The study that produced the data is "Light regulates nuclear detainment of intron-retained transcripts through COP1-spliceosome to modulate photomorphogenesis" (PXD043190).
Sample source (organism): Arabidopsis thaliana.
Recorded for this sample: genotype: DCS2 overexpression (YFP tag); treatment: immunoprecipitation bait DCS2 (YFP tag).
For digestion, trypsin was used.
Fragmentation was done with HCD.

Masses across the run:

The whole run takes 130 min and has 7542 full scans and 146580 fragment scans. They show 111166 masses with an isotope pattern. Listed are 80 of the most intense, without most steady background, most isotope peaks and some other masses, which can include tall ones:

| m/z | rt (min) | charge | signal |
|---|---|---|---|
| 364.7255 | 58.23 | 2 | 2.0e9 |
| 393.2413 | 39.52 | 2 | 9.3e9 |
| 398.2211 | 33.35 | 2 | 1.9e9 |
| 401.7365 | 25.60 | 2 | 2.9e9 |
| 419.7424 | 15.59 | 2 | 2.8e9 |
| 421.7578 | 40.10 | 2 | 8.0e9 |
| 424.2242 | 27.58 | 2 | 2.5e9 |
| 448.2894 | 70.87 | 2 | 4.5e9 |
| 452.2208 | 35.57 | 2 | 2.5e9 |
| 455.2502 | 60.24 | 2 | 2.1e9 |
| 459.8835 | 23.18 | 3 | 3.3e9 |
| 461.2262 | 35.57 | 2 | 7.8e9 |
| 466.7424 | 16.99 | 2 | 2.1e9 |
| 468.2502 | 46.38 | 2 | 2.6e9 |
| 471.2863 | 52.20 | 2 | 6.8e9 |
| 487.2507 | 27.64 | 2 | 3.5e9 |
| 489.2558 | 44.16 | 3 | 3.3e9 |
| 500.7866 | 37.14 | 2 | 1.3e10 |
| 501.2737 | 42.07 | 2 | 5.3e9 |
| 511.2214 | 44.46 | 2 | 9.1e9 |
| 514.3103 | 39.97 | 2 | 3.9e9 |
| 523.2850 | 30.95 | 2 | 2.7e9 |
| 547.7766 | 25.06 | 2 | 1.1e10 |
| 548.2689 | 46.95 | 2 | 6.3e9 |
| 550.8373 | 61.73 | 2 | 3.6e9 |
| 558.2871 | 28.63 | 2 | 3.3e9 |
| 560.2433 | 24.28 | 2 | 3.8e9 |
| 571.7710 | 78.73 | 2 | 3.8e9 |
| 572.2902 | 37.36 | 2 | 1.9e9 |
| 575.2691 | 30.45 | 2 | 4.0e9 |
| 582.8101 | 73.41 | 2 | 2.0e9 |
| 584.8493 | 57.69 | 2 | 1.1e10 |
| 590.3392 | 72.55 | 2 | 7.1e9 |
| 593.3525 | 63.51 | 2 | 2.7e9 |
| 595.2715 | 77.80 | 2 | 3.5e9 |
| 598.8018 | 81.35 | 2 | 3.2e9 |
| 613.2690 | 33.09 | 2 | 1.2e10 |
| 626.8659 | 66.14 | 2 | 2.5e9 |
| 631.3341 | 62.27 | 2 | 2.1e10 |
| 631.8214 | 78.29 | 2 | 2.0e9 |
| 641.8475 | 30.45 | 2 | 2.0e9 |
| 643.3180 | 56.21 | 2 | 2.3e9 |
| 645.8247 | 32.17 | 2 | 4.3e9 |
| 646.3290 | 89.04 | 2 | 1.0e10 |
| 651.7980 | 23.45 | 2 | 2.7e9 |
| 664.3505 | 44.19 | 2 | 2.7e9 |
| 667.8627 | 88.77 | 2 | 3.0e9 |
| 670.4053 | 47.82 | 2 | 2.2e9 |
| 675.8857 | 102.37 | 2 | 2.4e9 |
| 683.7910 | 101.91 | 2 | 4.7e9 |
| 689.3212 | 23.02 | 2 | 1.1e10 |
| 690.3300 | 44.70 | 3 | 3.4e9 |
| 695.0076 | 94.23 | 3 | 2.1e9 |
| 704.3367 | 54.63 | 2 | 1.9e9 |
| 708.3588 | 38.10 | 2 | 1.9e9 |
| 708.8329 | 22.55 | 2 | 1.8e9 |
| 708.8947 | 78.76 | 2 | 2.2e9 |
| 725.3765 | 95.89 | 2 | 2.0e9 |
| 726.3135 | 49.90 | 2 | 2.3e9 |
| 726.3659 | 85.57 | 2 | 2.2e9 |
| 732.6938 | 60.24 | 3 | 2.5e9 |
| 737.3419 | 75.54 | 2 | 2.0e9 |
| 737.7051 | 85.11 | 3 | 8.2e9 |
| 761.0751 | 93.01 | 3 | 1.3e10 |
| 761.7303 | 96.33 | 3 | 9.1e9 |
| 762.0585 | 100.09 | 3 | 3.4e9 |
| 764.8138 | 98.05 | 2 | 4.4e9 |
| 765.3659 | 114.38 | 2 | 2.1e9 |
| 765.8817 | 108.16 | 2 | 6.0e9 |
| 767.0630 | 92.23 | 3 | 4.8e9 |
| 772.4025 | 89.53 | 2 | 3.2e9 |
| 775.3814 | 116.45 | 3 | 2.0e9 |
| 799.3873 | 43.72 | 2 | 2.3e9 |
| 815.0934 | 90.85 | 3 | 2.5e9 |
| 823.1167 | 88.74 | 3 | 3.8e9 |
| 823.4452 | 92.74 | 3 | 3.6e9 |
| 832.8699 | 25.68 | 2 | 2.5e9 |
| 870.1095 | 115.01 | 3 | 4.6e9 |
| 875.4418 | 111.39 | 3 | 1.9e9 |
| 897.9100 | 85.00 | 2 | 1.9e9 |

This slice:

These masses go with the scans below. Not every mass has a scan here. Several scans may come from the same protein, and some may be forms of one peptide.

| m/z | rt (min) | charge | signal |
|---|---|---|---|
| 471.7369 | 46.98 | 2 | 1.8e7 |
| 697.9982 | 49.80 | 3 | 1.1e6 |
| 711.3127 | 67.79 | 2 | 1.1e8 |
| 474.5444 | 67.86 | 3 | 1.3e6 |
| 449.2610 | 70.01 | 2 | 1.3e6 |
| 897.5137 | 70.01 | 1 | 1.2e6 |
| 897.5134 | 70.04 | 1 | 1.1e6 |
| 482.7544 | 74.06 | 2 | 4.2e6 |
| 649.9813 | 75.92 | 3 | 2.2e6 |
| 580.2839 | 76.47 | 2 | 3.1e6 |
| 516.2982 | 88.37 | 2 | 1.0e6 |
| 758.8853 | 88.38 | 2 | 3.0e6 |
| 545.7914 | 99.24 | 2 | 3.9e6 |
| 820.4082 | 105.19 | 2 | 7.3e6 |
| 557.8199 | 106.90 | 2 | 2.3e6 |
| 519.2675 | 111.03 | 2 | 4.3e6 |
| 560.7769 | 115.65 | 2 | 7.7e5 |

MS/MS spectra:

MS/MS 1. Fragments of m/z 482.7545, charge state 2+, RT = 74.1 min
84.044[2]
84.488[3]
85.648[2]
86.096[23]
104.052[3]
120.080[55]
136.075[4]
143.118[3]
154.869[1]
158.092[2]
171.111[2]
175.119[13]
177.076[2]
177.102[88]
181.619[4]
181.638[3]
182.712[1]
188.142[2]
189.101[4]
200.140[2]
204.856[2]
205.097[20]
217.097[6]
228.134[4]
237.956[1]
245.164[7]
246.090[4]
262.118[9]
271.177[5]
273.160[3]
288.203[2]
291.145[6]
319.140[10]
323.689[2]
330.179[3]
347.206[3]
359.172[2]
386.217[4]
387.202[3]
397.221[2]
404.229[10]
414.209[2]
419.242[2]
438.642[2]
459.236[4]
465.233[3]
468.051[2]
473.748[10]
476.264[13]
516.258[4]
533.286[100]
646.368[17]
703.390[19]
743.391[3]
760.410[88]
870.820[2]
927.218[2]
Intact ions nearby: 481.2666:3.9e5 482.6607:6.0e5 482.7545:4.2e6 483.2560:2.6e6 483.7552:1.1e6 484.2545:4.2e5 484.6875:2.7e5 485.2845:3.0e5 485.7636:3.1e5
Ions assigned: [(175.12, "y1"), (288.20, "y2"), (419.24, "y3"), (476.26, "y4"), (533.29, "y5"), (646.37, "y6"), (323.69, "y6^2"), (703.39, "y7"), (760.41, "y8"), (205.10, "b2"), (262.12, "b3"), (319.14, "b4"), (158.09, "y1-17"), (271.18, "y2-17"), (459.24, "y4-17"), (516.26, "y5-17"), (743.39, "y8-17"), (414.21, "b5-18"), (177.10, "a2"), (291.15, "a4"), (473.75, "precursor-18^2"), (143.12, "internal GI-28"), (171.11, "internal GI"), (228.13, "internal GGI"), (246.09, "internal GGM"), (359.17, "internal IGGM"), (86.10, "immonium L/I"), (104.05, "immonium M"), (120.08, "immonium F")]
Putative peptide: GFGGIGGMLR
ID confidence: 99%
Not ruled out: none

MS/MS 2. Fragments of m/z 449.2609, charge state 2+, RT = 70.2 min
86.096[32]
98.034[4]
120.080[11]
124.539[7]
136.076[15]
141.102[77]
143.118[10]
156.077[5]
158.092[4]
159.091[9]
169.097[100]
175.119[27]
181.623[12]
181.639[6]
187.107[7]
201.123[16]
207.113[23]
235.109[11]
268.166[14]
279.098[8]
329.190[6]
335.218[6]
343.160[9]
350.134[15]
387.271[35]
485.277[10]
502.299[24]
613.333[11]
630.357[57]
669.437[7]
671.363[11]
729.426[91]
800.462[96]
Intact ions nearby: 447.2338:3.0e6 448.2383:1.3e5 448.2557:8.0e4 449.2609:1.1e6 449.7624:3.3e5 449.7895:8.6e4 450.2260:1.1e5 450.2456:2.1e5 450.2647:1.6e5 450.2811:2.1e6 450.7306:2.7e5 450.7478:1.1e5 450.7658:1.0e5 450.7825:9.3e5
Ions assigned: [(175.12, "y1"), (387.27, "y3"), (502.30, "y4"), (630.36, "y5"), (729.43, "y6"), (800.46, "y7"), (169.10, "b2"), (268.17, "b3"), (158.09, "y1-17"), (613.33, "y5-17"), (141.10, "a2"), (343.16, "internal VQD"), (86.10, "immonium L/I")]
Putative peptide: PAVQDLVR
ID confidence: 99%
Not ruled out: none

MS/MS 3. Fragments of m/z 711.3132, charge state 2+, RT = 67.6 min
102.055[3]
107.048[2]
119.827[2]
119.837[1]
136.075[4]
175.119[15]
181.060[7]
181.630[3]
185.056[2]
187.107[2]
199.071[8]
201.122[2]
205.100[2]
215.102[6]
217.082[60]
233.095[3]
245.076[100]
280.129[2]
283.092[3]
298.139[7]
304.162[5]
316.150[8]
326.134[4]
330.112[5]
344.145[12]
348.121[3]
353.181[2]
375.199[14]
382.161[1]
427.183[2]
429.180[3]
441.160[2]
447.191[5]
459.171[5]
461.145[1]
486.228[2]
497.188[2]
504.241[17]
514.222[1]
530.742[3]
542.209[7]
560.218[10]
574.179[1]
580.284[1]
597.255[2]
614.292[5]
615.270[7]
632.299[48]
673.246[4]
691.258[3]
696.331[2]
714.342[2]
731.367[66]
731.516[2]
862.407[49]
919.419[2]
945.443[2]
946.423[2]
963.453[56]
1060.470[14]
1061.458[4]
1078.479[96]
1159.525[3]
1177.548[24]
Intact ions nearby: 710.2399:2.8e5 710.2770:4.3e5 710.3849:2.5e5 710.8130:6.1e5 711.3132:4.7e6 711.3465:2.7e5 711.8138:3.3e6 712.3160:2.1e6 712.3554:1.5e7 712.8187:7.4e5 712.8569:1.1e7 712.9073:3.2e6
Ions assigned: [(175.12, "y1"), (304.16, "y2"), (375.20, "y3"), (504.24, "y4"), (632.30, "y5"), (731.37, "y6"), (862.41, "y7"), (963.45, "y8"), (1078.48, "y9"), (1177.55, "y10"), (245.08, "b2"), (344.15, "b3"), (459.17, "b4"), (560.22, "b5"), (691.26, "b6"), (486.23, "y4-18"), (614.29, "y5-18"), (615.27, "y5-17"), (714.34, "y6-17"), (945.44, "y8-18"), (946.42, "y8-17"), (1060.47, "y9-18"), (1061.46, "y9-17"), (530.74, "y9-18^2"), (326.13, "b3-18"), (441.16, "b4-18"), (542.21, "b5-18"), (673.25, "b6-18"), (217.08, "a2"), (316.15, "a3"), (187.11, "internal VD-28"), (205.10, "internal TM-28"), (215.10, "internal VD"), (233.10, "internal TM"), (330.11, "internal DTM-18"), (348.12, "internal DTM"), (447.19, "internal VDTM"), (102.06, "immonium E")]
Putative peptide: DEVDTMVQEAER
ID confidence: 99%
Not ruled out: none

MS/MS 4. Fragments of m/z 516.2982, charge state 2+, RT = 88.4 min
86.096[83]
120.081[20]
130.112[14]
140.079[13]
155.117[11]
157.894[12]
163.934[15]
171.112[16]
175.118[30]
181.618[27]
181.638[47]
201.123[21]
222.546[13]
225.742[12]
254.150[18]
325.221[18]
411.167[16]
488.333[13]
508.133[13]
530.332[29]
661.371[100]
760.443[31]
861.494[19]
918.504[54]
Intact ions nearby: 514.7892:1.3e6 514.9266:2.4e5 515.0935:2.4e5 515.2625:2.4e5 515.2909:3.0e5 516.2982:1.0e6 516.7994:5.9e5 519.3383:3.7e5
Ions assigned: [(175.12, "y1"), (530.33, "y4"), (661.37, "y5"), (760.44, "y6"), (861.49, "y7"), (918.50, "y8"), (171.11, "b2"), (254.15, "b3-18"), (201.12, "internal TV"), (86.10, "immonium L/I")]
Putative peptide: LGTVMELLR
ID confidence: 99%
Not ruled out: none

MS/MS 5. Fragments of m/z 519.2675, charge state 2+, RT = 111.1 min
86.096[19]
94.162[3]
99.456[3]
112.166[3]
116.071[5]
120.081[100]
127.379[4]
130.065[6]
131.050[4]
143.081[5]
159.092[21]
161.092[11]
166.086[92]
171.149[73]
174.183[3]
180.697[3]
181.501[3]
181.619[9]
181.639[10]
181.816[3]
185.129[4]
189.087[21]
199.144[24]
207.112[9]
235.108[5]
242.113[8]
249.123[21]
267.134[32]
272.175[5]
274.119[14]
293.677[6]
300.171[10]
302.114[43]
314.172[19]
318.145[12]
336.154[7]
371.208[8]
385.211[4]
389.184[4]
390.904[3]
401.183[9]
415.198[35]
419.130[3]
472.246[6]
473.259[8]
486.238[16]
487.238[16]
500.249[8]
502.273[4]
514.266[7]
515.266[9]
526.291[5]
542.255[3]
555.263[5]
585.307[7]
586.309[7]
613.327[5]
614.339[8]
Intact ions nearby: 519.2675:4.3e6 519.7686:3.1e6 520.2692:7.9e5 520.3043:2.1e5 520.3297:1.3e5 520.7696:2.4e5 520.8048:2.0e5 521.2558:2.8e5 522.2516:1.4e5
Ions assigned: [(166.09, "y1"), (267.13, "y2"), (199.14, "b2"), (314.17, "b3"), (500.25, "b4"), (613.33, "b5"), (249.12, "y2-18"), (336.15, "y3-18"), (171.15, "a2"), (161.09, "internal ST-28"), (185.13, "internal LA"), (189.09, "internal ST"), (272.18, "internal WL-28"), (274.12, "internal DW-28"), (300.17, "internal WL"), (302.11, "internal DW"), (371.21, "internal WLA"), (401.18, "internal VDW"), (415.20, "internal DWL"), (486.24, "internal DWLA"), (514.27, "internal VDWL"), (86.10, "immonium L/I"), (120.08, "immonium F"), (159.09, "immonium W")]
Putative peptide: VVDWLASTF
ID confidence: 99%
Not ruled out: none

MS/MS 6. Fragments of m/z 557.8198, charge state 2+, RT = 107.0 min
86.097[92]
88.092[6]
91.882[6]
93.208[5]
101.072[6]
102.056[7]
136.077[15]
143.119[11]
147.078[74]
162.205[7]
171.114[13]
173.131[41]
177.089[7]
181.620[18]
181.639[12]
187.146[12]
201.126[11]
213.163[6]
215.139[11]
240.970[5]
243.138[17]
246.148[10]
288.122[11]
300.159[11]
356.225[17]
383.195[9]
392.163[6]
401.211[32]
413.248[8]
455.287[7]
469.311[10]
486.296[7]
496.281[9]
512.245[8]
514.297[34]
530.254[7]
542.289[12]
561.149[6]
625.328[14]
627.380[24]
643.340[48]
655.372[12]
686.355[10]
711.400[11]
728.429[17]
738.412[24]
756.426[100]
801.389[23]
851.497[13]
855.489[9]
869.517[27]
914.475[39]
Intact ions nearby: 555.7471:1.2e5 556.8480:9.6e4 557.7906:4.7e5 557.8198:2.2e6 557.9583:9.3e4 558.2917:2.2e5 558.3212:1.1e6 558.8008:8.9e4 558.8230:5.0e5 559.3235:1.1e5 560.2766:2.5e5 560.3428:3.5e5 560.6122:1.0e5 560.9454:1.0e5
Ions assigned: [(147.08, "y2"), (246.15, "y3"), (215.14, "b2"), (401.21, "b4"), (514.30, "b5"), (627.38, "b6"), (756.43, "b7"), (869.52, "b8"), (383.20, "b4-18"), (496.28, "b5-18"), (738.41, "b7-18"), (851.50, "b8-18"), (187.15, "a2"), (486.30, "a5"), (728.43, "a7"), (143.12, "internal VA-28"), (171.11, "internal VA"), (213.16, "internal IV"), (243.14, "internal EI"), (288.12, "internal TGE"), (300.16, "internal GEI"), (356.23, "internal EIL"), (413.25, "internal GEIL"), (469.31, "internal ILEI"), (86.10, "immonium L/I"), (102.06, "immonium E")]
Putative peptide: ITGEILEIVAG
ID confidence: 90%
Not ruled out: ITGELLEIVAG (10%)

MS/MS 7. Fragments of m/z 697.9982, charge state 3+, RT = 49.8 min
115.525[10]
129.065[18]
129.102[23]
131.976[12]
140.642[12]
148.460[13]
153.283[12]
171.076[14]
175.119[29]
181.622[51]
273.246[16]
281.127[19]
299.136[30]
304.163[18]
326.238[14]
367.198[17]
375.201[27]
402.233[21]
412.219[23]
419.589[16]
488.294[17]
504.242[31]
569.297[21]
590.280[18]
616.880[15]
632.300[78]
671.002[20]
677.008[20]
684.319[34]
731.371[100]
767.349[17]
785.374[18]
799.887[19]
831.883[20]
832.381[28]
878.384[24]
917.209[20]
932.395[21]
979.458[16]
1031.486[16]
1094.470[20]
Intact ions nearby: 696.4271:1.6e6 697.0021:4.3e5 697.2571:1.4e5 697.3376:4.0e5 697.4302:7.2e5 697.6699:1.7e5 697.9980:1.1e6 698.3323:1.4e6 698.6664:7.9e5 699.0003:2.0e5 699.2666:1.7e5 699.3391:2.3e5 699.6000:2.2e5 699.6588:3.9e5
Relative to scan 3, this peptide measures about 670.36 Da heavier. The peaks in common include scan 3's y1, y2, y3, y4, y5 and y6.
Ions assigned: [(175.12, "y1"), (304.16, "y2"), (375.20, "y3"), (504.24, "y4"), (632.30, "y5"), (731.37, "y6"), (979.46, "y8"), (1094.47, "y9"), (831.88, "y14^2"), (129.07, "b2"), (799.89, "y14-64^2"), (299.14, "b4-18"), (412.22, "b5-18"), (569.30, "internal PKDEV"), (684.32, "internal PKDEVD"), (832.38, "y14^2 iso1")]
Putative peptide: GASTLPKDEVDTM(ox)VQEAER
ID confidence: 99%
Not ruled out: none

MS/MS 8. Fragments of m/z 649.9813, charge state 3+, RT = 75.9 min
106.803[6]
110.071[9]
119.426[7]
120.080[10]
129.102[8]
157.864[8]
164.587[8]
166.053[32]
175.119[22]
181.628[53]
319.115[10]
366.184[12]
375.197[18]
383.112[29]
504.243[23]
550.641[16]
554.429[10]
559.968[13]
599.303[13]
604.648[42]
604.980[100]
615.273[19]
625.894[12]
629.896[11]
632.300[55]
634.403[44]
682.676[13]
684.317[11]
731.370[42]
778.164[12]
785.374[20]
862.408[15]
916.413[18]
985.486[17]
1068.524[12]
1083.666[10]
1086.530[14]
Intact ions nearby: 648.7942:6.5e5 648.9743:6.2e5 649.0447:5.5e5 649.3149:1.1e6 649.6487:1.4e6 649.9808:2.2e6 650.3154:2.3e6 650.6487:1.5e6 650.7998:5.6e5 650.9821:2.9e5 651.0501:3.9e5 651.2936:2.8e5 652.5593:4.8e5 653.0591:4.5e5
Relative to scan 3, the neutral mass is about 526.31 Da heavier. Recurring here: that scan's y1, y3, y4, y5, y6 and y7. Moved by the same mass: scan 3's b4 to 985.49 (b9 here), b5 to 1086.53 (b10 here).
Ions assigned: [(175.12, "y1"), (375.20, "y3"), (504.24, "y4"), (632.30, "y5"), (731.37, "y6"), (366.18, "y6^2"), (862.41, "y7"), (985.49, "b9"), (1086.53, "b10"), (615.27, "y5-17"), (1068.52, "b10-18"), (684.32, "internal PKDEVD")]
Putative peptide: STLPKDEVDTMVQEAER
ID confidence: 90%
Not ruled out: none

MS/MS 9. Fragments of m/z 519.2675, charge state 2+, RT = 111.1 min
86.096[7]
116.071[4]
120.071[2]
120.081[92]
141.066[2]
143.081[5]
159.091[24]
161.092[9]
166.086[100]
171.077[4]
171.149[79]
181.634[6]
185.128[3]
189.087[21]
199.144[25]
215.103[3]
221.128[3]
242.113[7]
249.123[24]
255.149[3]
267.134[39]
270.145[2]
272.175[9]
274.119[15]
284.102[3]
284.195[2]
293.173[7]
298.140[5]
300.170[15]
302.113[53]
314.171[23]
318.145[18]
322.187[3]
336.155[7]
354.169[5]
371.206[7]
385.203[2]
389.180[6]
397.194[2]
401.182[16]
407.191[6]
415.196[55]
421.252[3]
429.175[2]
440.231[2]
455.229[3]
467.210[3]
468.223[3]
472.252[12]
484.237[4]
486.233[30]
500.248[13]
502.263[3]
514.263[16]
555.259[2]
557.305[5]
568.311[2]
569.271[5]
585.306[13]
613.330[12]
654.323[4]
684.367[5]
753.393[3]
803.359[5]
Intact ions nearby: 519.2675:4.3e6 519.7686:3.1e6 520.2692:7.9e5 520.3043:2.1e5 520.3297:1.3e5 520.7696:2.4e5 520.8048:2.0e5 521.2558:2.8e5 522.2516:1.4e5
The same precursor as scan 5 and at about the same time. Shared peaks include scan 5's b2, b3, b4, b5, y1 and y2.
Ions assigned: [(166.09, "y1"), (267.13, "y2"), (354.17, "y3"), (199.14, "b2"), (314.17, "b3"), (500.25, "b4"), (613.33, "b5"), (684.37, "b6"), (249.12, "y2-18"), (336.16, "y3-18"), (407.19, "y4-18"), (753.39, "b7-18"), (171.15, "a2"), (472.25, "a4"), (161.09, "internal ST-28"), (171.08, "internal ST-18"), (185.13, "internal LA"), (189.09, "internal ST"), (215.10, "internal VD"), (272.18, "internal WL-28"), (274.12, "internal DW-28"), (300.17, "internal WL"), (302.11, "internal DW"), (371.21, "internal WLA"), (401.18, "internal VDW"), (415.20, "internal DWL"), (486.23, "internal DWLA"), (514.26, "internal VDWL"), (86.10, "immonium L/I"), (120.08, "immonium F"), (159.09, "immonium W")]
Putative peptide: VVDWLASTF
ID confidence: 99%
Not ruled out: none

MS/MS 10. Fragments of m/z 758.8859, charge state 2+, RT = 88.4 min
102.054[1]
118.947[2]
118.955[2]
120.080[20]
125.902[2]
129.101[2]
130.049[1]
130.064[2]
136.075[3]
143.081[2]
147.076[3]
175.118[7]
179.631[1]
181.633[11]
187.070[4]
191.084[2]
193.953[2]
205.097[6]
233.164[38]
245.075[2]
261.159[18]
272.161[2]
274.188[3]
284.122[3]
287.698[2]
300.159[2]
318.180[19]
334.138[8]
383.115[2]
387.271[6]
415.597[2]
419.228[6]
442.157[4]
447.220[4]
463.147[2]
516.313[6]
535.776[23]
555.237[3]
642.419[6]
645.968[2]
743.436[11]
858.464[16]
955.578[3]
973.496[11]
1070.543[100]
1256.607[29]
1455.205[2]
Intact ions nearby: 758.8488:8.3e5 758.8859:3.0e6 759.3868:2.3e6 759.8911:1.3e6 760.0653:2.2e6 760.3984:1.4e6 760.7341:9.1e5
Ions assigned: [(175.12, "y1"), (274.19, "y2"), (387.27, "y3"), (516.31, "y4"), (743.44, "y6"), (858.46, "y7"), (973.50, "y8"), (1070.54, "y9"), (535.78, "y9^2"), (1256.61, "y11"), (261.16, "b2"), (318.18, "b3"), (447.22, "b4"), (233.16, "a2"), (419.23, "a4"), (187.07, "internal GE"), (205.10, "internal FG"), (284.12, "internal GEP"), (334.14, "internal FGE"), (442.16, "internal PDDN"), (555.24, "internal PDDNI"), (102.05, "immonium E"), (120.08, "immonium F")]
Putative peptide: LFGEPDDNIEIVR
ID confidence: 99%
Not ruled out: none

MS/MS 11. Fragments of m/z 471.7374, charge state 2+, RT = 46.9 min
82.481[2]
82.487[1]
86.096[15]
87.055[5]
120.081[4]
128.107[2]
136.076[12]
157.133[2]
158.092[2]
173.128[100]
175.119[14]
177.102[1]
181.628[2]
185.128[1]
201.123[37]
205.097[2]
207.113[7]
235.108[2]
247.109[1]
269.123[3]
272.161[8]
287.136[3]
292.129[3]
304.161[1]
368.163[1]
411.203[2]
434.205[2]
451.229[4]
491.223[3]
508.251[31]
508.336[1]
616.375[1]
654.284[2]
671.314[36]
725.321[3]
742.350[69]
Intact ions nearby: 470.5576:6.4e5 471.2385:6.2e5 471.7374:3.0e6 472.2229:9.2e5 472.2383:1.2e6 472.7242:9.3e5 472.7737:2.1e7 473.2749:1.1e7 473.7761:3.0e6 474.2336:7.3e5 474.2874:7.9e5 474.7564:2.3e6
Ions assigned: [(175.12, "y1"), (304.16, "y2"), (451.23, "y3"), (508.25, "y4"), (671.31, "y5"), (742.35, "y6"), (201.12, "b2"), (272.16, "b3"), (158.09, "y1-17"), (287.14, "y2-17"), (434.21, "y3-17"), (491.22, "y4-17"), (654.28, "y5-17"), (725.32, "y6-17"), (173.13, "a2"), (157.13, "internal LA-28"), (177.10, "internal GF-28"), (185.13, "internal LA"), (205.10, "internal GF"), (207.11, "internal AY-28"), (235.11, "internal AY"), (292.13, "internal AYG"), (368.16, "internal YGF"), (86.10, "immonium L/I"), (120.08, "immonium F"), (136.08, "immonium Y")]
Putative peptide: SLAYGFER
ID confidence: 99%
Not ruled out: none

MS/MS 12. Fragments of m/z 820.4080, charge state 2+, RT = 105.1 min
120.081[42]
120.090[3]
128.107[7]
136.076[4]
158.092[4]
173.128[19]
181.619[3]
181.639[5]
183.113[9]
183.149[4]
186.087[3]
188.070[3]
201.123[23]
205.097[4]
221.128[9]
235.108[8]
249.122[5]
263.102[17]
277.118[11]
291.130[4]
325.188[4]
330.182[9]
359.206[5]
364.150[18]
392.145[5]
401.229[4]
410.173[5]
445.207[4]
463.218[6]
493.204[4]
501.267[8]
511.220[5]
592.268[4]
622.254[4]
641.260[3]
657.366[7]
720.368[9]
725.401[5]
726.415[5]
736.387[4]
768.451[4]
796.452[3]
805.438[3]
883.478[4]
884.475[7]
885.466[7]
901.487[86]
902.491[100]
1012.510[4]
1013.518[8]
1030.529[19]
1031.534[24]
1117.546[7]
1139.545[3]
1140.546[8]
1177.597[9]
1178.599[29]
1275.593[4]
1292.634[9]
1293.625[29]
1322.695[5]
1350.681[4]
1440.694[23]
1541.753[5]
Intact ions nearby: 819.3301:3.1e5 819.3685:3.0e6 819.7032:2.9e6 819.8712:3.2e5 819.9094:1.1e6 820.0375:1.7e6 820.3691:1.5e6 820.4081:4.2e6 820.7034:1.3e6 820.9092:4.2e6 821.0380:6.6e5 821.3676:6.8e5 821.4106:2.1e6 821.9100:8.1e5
Ions assigned: [(291.13, "y3"), (501.27, "y5"), (657.37, "y6"), (901.49, "y8"), (1030.53, "y9"), (1177.60, "y10"), (1292.63, "y11"), (201.12, "b2"), (463.22, "b4"), (1139.55, "b9"), (883.48, "y8-18"), (1012.51, "y9-18"), (1275.59, "y11-17"), (183.11, "b2-18"), (330.18, "b3-18"), (445.21, "b4-18"), (173.13, "a2"), (158.09, "internal NA-28"), (186.09, "internal NA"), (221.13, "internal TF-28"), (235.11, "internal FD-28"), (249.12, "internal TF"), (263.10, "internal FD"), (277.12, "internal FE"), (325.19, "internal PIN"), (364.15, "internal TFD"), (392.15, "internal DFE"), (401.23, "internal PFR"), (410.17, "internal FDF"), (511.22, "internal TFDF"), (120.08, "immonium F"), (1031.53, "y9 iso1")]
Putative peptide: VTFDFEPFRPINAS
ID confidence: 99%
Not ruled out: none

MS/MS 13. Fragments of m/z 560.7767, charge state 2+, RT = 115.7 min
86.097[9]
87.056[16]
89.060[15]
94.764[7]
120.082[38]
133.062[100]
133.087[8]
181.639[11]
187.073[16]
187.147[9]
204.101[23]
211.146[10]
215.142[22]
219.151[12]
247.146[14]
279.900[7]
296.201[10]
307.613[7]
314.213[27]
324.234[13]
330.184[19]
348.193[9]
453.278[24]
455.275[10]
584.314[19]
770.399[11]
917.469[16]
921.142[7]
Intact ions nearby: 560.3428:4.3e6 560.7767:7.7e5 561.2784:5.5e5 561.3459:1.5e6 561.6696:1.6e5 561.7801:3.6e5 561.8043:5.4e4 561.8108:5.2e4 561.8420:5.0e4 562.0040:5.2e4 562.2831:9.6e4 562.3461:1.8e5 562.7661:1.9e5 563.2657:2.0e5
Ions assigned: [(133.06, "y1"), (204.10, "y2"), (455.28, "b4"), (584.31, "b5"), (770.40, "b6"), (917.47, "b7"), (187.07, "y2-17"), (211.15, "internal PL"), (324.23, "internal PLL"), (453.28, "internal PLLE"), (86.10, "immonium L/I"), (87.06, "immonium N"), (120.08, "immonium F")]
Putative peptide: MPLLEWFAN
ID confidence: 99%
Not ruled out: none

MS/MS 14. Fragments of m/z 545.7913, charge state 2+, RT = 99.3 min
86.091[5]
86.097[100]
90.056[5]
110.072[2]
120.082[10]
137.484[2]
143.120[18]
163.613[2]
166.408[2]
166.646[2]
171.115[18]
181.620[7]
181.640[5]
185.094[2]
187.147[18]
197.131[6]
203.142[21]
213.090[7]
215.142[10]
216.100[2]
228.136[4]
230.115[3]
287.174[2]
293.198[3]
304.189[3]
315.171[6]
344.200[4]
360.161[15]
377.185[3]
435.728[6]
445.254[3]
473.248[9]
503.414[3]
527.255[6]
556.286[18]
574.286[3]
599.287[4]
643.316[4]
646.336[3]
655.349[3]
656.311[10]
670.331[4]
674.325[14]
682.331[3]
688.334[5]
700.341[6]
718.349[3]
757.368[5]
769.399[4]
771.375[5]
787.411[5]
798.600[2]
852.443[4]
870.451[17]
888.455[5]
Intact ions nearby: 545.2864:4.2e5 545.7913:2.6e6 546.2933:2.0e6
Ions assigned: [(90.06, "y1"), (203.14, "y2"), (304.19, "y3"), (171.12, "b2"), (228.14, "b3"), (315.17, "b4"), (527.26, "b6"), (674.33, "b7"), (787.41, "b8"), (888.46, "b9"), (656.31, "b7-18"), (769.40, "b8-18"), (870.45, "b9-18"), (143.12, "a2"), (287.17, "a4"), (185.09, "internal SP"), (187.15, "internal LT-28"), (197.13, "internal LT-18"), (213.09, "internal PD"), (215.14, "internal LT"), (216.10, "internal AGS"), (360.16, "internal PDF"), (473.25, "internal PDFL"), (86.10, "immonium L/I"), (120.08, "immonium F")]
Putative peptide: VAGSPDFLTIA
ID confidence: 99%
Not ruled out: none

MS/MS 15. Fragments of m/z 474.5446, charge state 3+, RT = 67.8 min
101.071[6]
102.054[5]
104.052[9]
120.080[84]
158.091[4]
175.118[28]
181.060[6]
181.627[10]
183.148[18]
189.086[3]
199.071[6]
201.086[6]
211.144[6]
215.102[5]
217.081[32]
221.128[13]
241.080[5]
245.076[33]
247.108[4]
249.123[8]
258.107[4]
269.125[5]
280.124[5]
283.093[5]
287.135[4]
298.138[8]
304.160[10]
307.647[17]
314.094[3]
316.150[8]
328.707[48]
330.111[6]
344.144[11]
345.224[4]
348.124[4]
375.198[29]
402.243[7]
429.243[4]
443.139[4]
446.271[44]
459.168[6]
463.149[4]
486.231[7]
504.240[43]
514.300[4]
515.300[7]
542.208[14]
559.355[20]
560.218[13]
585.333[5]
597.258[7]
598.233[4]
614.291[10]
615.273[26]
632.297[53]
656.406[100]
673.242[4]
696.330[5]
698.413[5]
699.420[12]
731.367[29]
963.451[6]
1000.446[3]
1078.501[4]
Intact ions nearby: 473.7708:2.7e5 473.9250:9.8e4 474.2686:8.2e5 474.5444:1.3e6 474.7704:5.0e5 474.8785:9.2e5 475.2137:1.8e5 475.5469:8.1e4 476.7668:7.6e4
The same neutral mass as scan 3, at another charge and at about the same time. Shared peaks include scan 3's b5, y1, y2, y3, y4, y5, y6 and y8.
Ions assigned: [(175.12, "y1"), (304.16, "y2"), (375.20, "y3"), (504.24, "y4"), (632.30, "y5"), (731.37, "y6"), (963.45, "y8"), (245.08, "b2"), (344.14, "b3"), (459.17, "b4"), (560.22, "b5"), (158.09, "y1-17"), (287.14, "y2-17"), (486.23, "y4-18"), (614.29, "y5-18"), (615.27, "y5-17"), (307.65, "y5-18^2"), (542.21, "b5-18"), (673.24, "b6-18"), (217.08, "a2"), (316.15, "a3"), (201.09, "internal EA"), (215.10, "internal VD"), (258.11, "internal QE"), (330.11, "internal DTM-18"), (348.12, "internal DTM"), (101.07, "immonium Q"), (102.05, "immonium E"), (104.05, "immonium M")]
Putative peptide: DEVDTMVQEAER
ID confidence: 99%
Not ruled out: none

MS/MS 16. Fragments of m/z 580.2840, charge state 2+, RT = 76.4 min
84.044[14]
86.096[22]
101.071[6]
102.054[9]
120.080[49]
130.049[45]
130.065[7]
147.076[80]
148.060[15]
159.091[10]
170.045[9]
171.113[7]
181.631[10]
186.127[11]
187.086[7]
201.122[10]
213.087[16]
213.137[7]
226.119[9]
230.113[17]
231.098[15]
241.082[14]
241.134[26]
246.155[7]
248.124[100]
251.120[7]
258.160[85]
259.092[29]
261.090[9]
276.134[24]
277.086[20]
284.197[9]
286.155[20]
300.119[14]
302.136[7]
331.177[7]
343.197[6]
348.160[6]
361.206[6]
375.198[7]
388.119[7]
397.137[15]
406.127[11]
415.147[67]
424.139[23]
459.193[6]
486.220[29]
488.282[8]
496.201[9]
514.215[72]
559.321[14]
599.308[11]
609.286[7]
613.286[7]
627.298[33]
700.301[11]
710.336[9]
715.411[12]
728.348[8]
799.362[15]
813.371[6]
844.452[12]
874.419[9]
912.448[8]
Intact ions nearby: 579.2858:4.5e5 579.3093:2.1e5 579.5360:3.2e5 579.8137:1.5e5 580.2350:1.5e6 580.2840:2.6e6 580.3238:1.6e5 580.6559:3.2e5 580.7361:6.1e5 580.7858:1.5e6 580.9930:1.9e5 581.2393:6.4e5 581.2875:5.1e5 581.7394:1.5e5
Ions assigned: [(147.08, "y1"), (248.12, "y2"), (361.21, "y3"), (874.42, "y8"), (286.16, "b2"), (700.30, "b6"), (799.36, "b7"), (912.45, "b8"), (130.05, "y1-17"), (230.11, "y2-18"), (231.10, "y2-17"), (343.20, "y3-18"), (258.16, "a2"), (300.12, "internal PDS"), (302.14, "internal SDV"), (415.15, "internal PDSD"), (514.22, "internal PDSDV"), (627.30, "internal PDSDVI"), (84.04, "immonium Q-17"), (86.10, "immonium L/I"), (101.07, "immonium Q"), (159.09, "immonium W")]
Putative peptide: WVPDSDVITQ
ID confidence: 99%
Not ruled out: none

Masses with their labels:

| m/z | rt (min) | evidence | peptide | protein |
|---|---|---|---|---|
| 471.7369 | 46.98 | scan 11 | SLAYGFER | HSP70-7 |
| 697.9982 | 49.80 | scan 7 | GASTLPKDEVDTM(ox)VQEAER | HSP70-7 |
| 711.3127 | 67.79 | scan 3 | DEVDTMVQEAER | HSP70-7 |
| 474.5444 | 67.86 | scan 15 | DEVDTMVQEAER | HSP70-7 |
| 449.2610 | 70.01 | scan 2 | PAVQDLVR | HSP70-7 |
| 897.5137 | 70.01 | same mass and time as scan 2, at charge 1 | PAVQDLVR | HSP70-7 |
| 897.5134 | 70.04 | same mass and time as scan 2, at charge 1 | PAVQDLVR | HSP70-7 |
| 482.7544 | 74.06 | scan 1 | GFGGIGGMLR | ERF1-2 |
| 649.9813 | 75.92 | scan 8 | STLPKDEVDTMVQEAER | HSP70-7 |
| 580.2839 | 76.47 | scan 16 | WVPDSDVITQ | Valyl-tRNA synthetase (A0A7G2F850) |
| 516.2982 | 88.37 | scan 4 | LGTVMELLR | MAGL1 |
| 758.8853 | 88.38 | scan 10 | LFGEPDDNIEIVR | MAGL1 |
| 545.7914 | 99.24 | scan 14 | VAGSPDFLTIA | Valyl-tRNA synthetase (A0A7G2F850) |
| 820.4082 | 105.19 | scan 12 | VTFDFEPFRPINAS | ERF1-2 |
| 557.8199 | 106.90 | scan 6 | ITGEILEIVAG | ATPC1 (or a close relative) |
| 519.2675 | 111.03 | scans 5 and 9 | VVDWLASTF | HSP70-7 |
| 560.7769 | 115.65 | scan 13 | MPLLEWFAN | ERF1-2 (or a close relative) |

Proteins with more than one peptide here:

- Scans 1, 12 and 13: 3 peptides of Eukaryotic peptide chain release factor subunit 1-2 (ERF1-2, Q9LPV8). These scans cover residues 107-120, 371-379 and 404-413 of its 434 residues. 1 of the peptides could also come from a close relative.
- Scans 2, 3, 5, 7, 8, 9, 11 and 15: 6 peptides of Heat shock 70 kDa protein 7, chloroplastic (HSP70-7, Q9LTX9). These scans cover residues 252-259, 307-315, 418-425 and 574-592 of its 718 residues.
- Scans 4 and 10: 2 peptides of Alpha/beta-Hydrolases superfamily protein (MAGL1, O04083). These scans cover residues 227-235 and 292-304 of its 324 residues.
- Scans 14 and 16: 2 peptides of Valyl-tRNA synthetase (AT9943_LOCUS19329, A0A7G2F850). These scans cover residues 630-639 and 1057-1067 of its 2462 residues.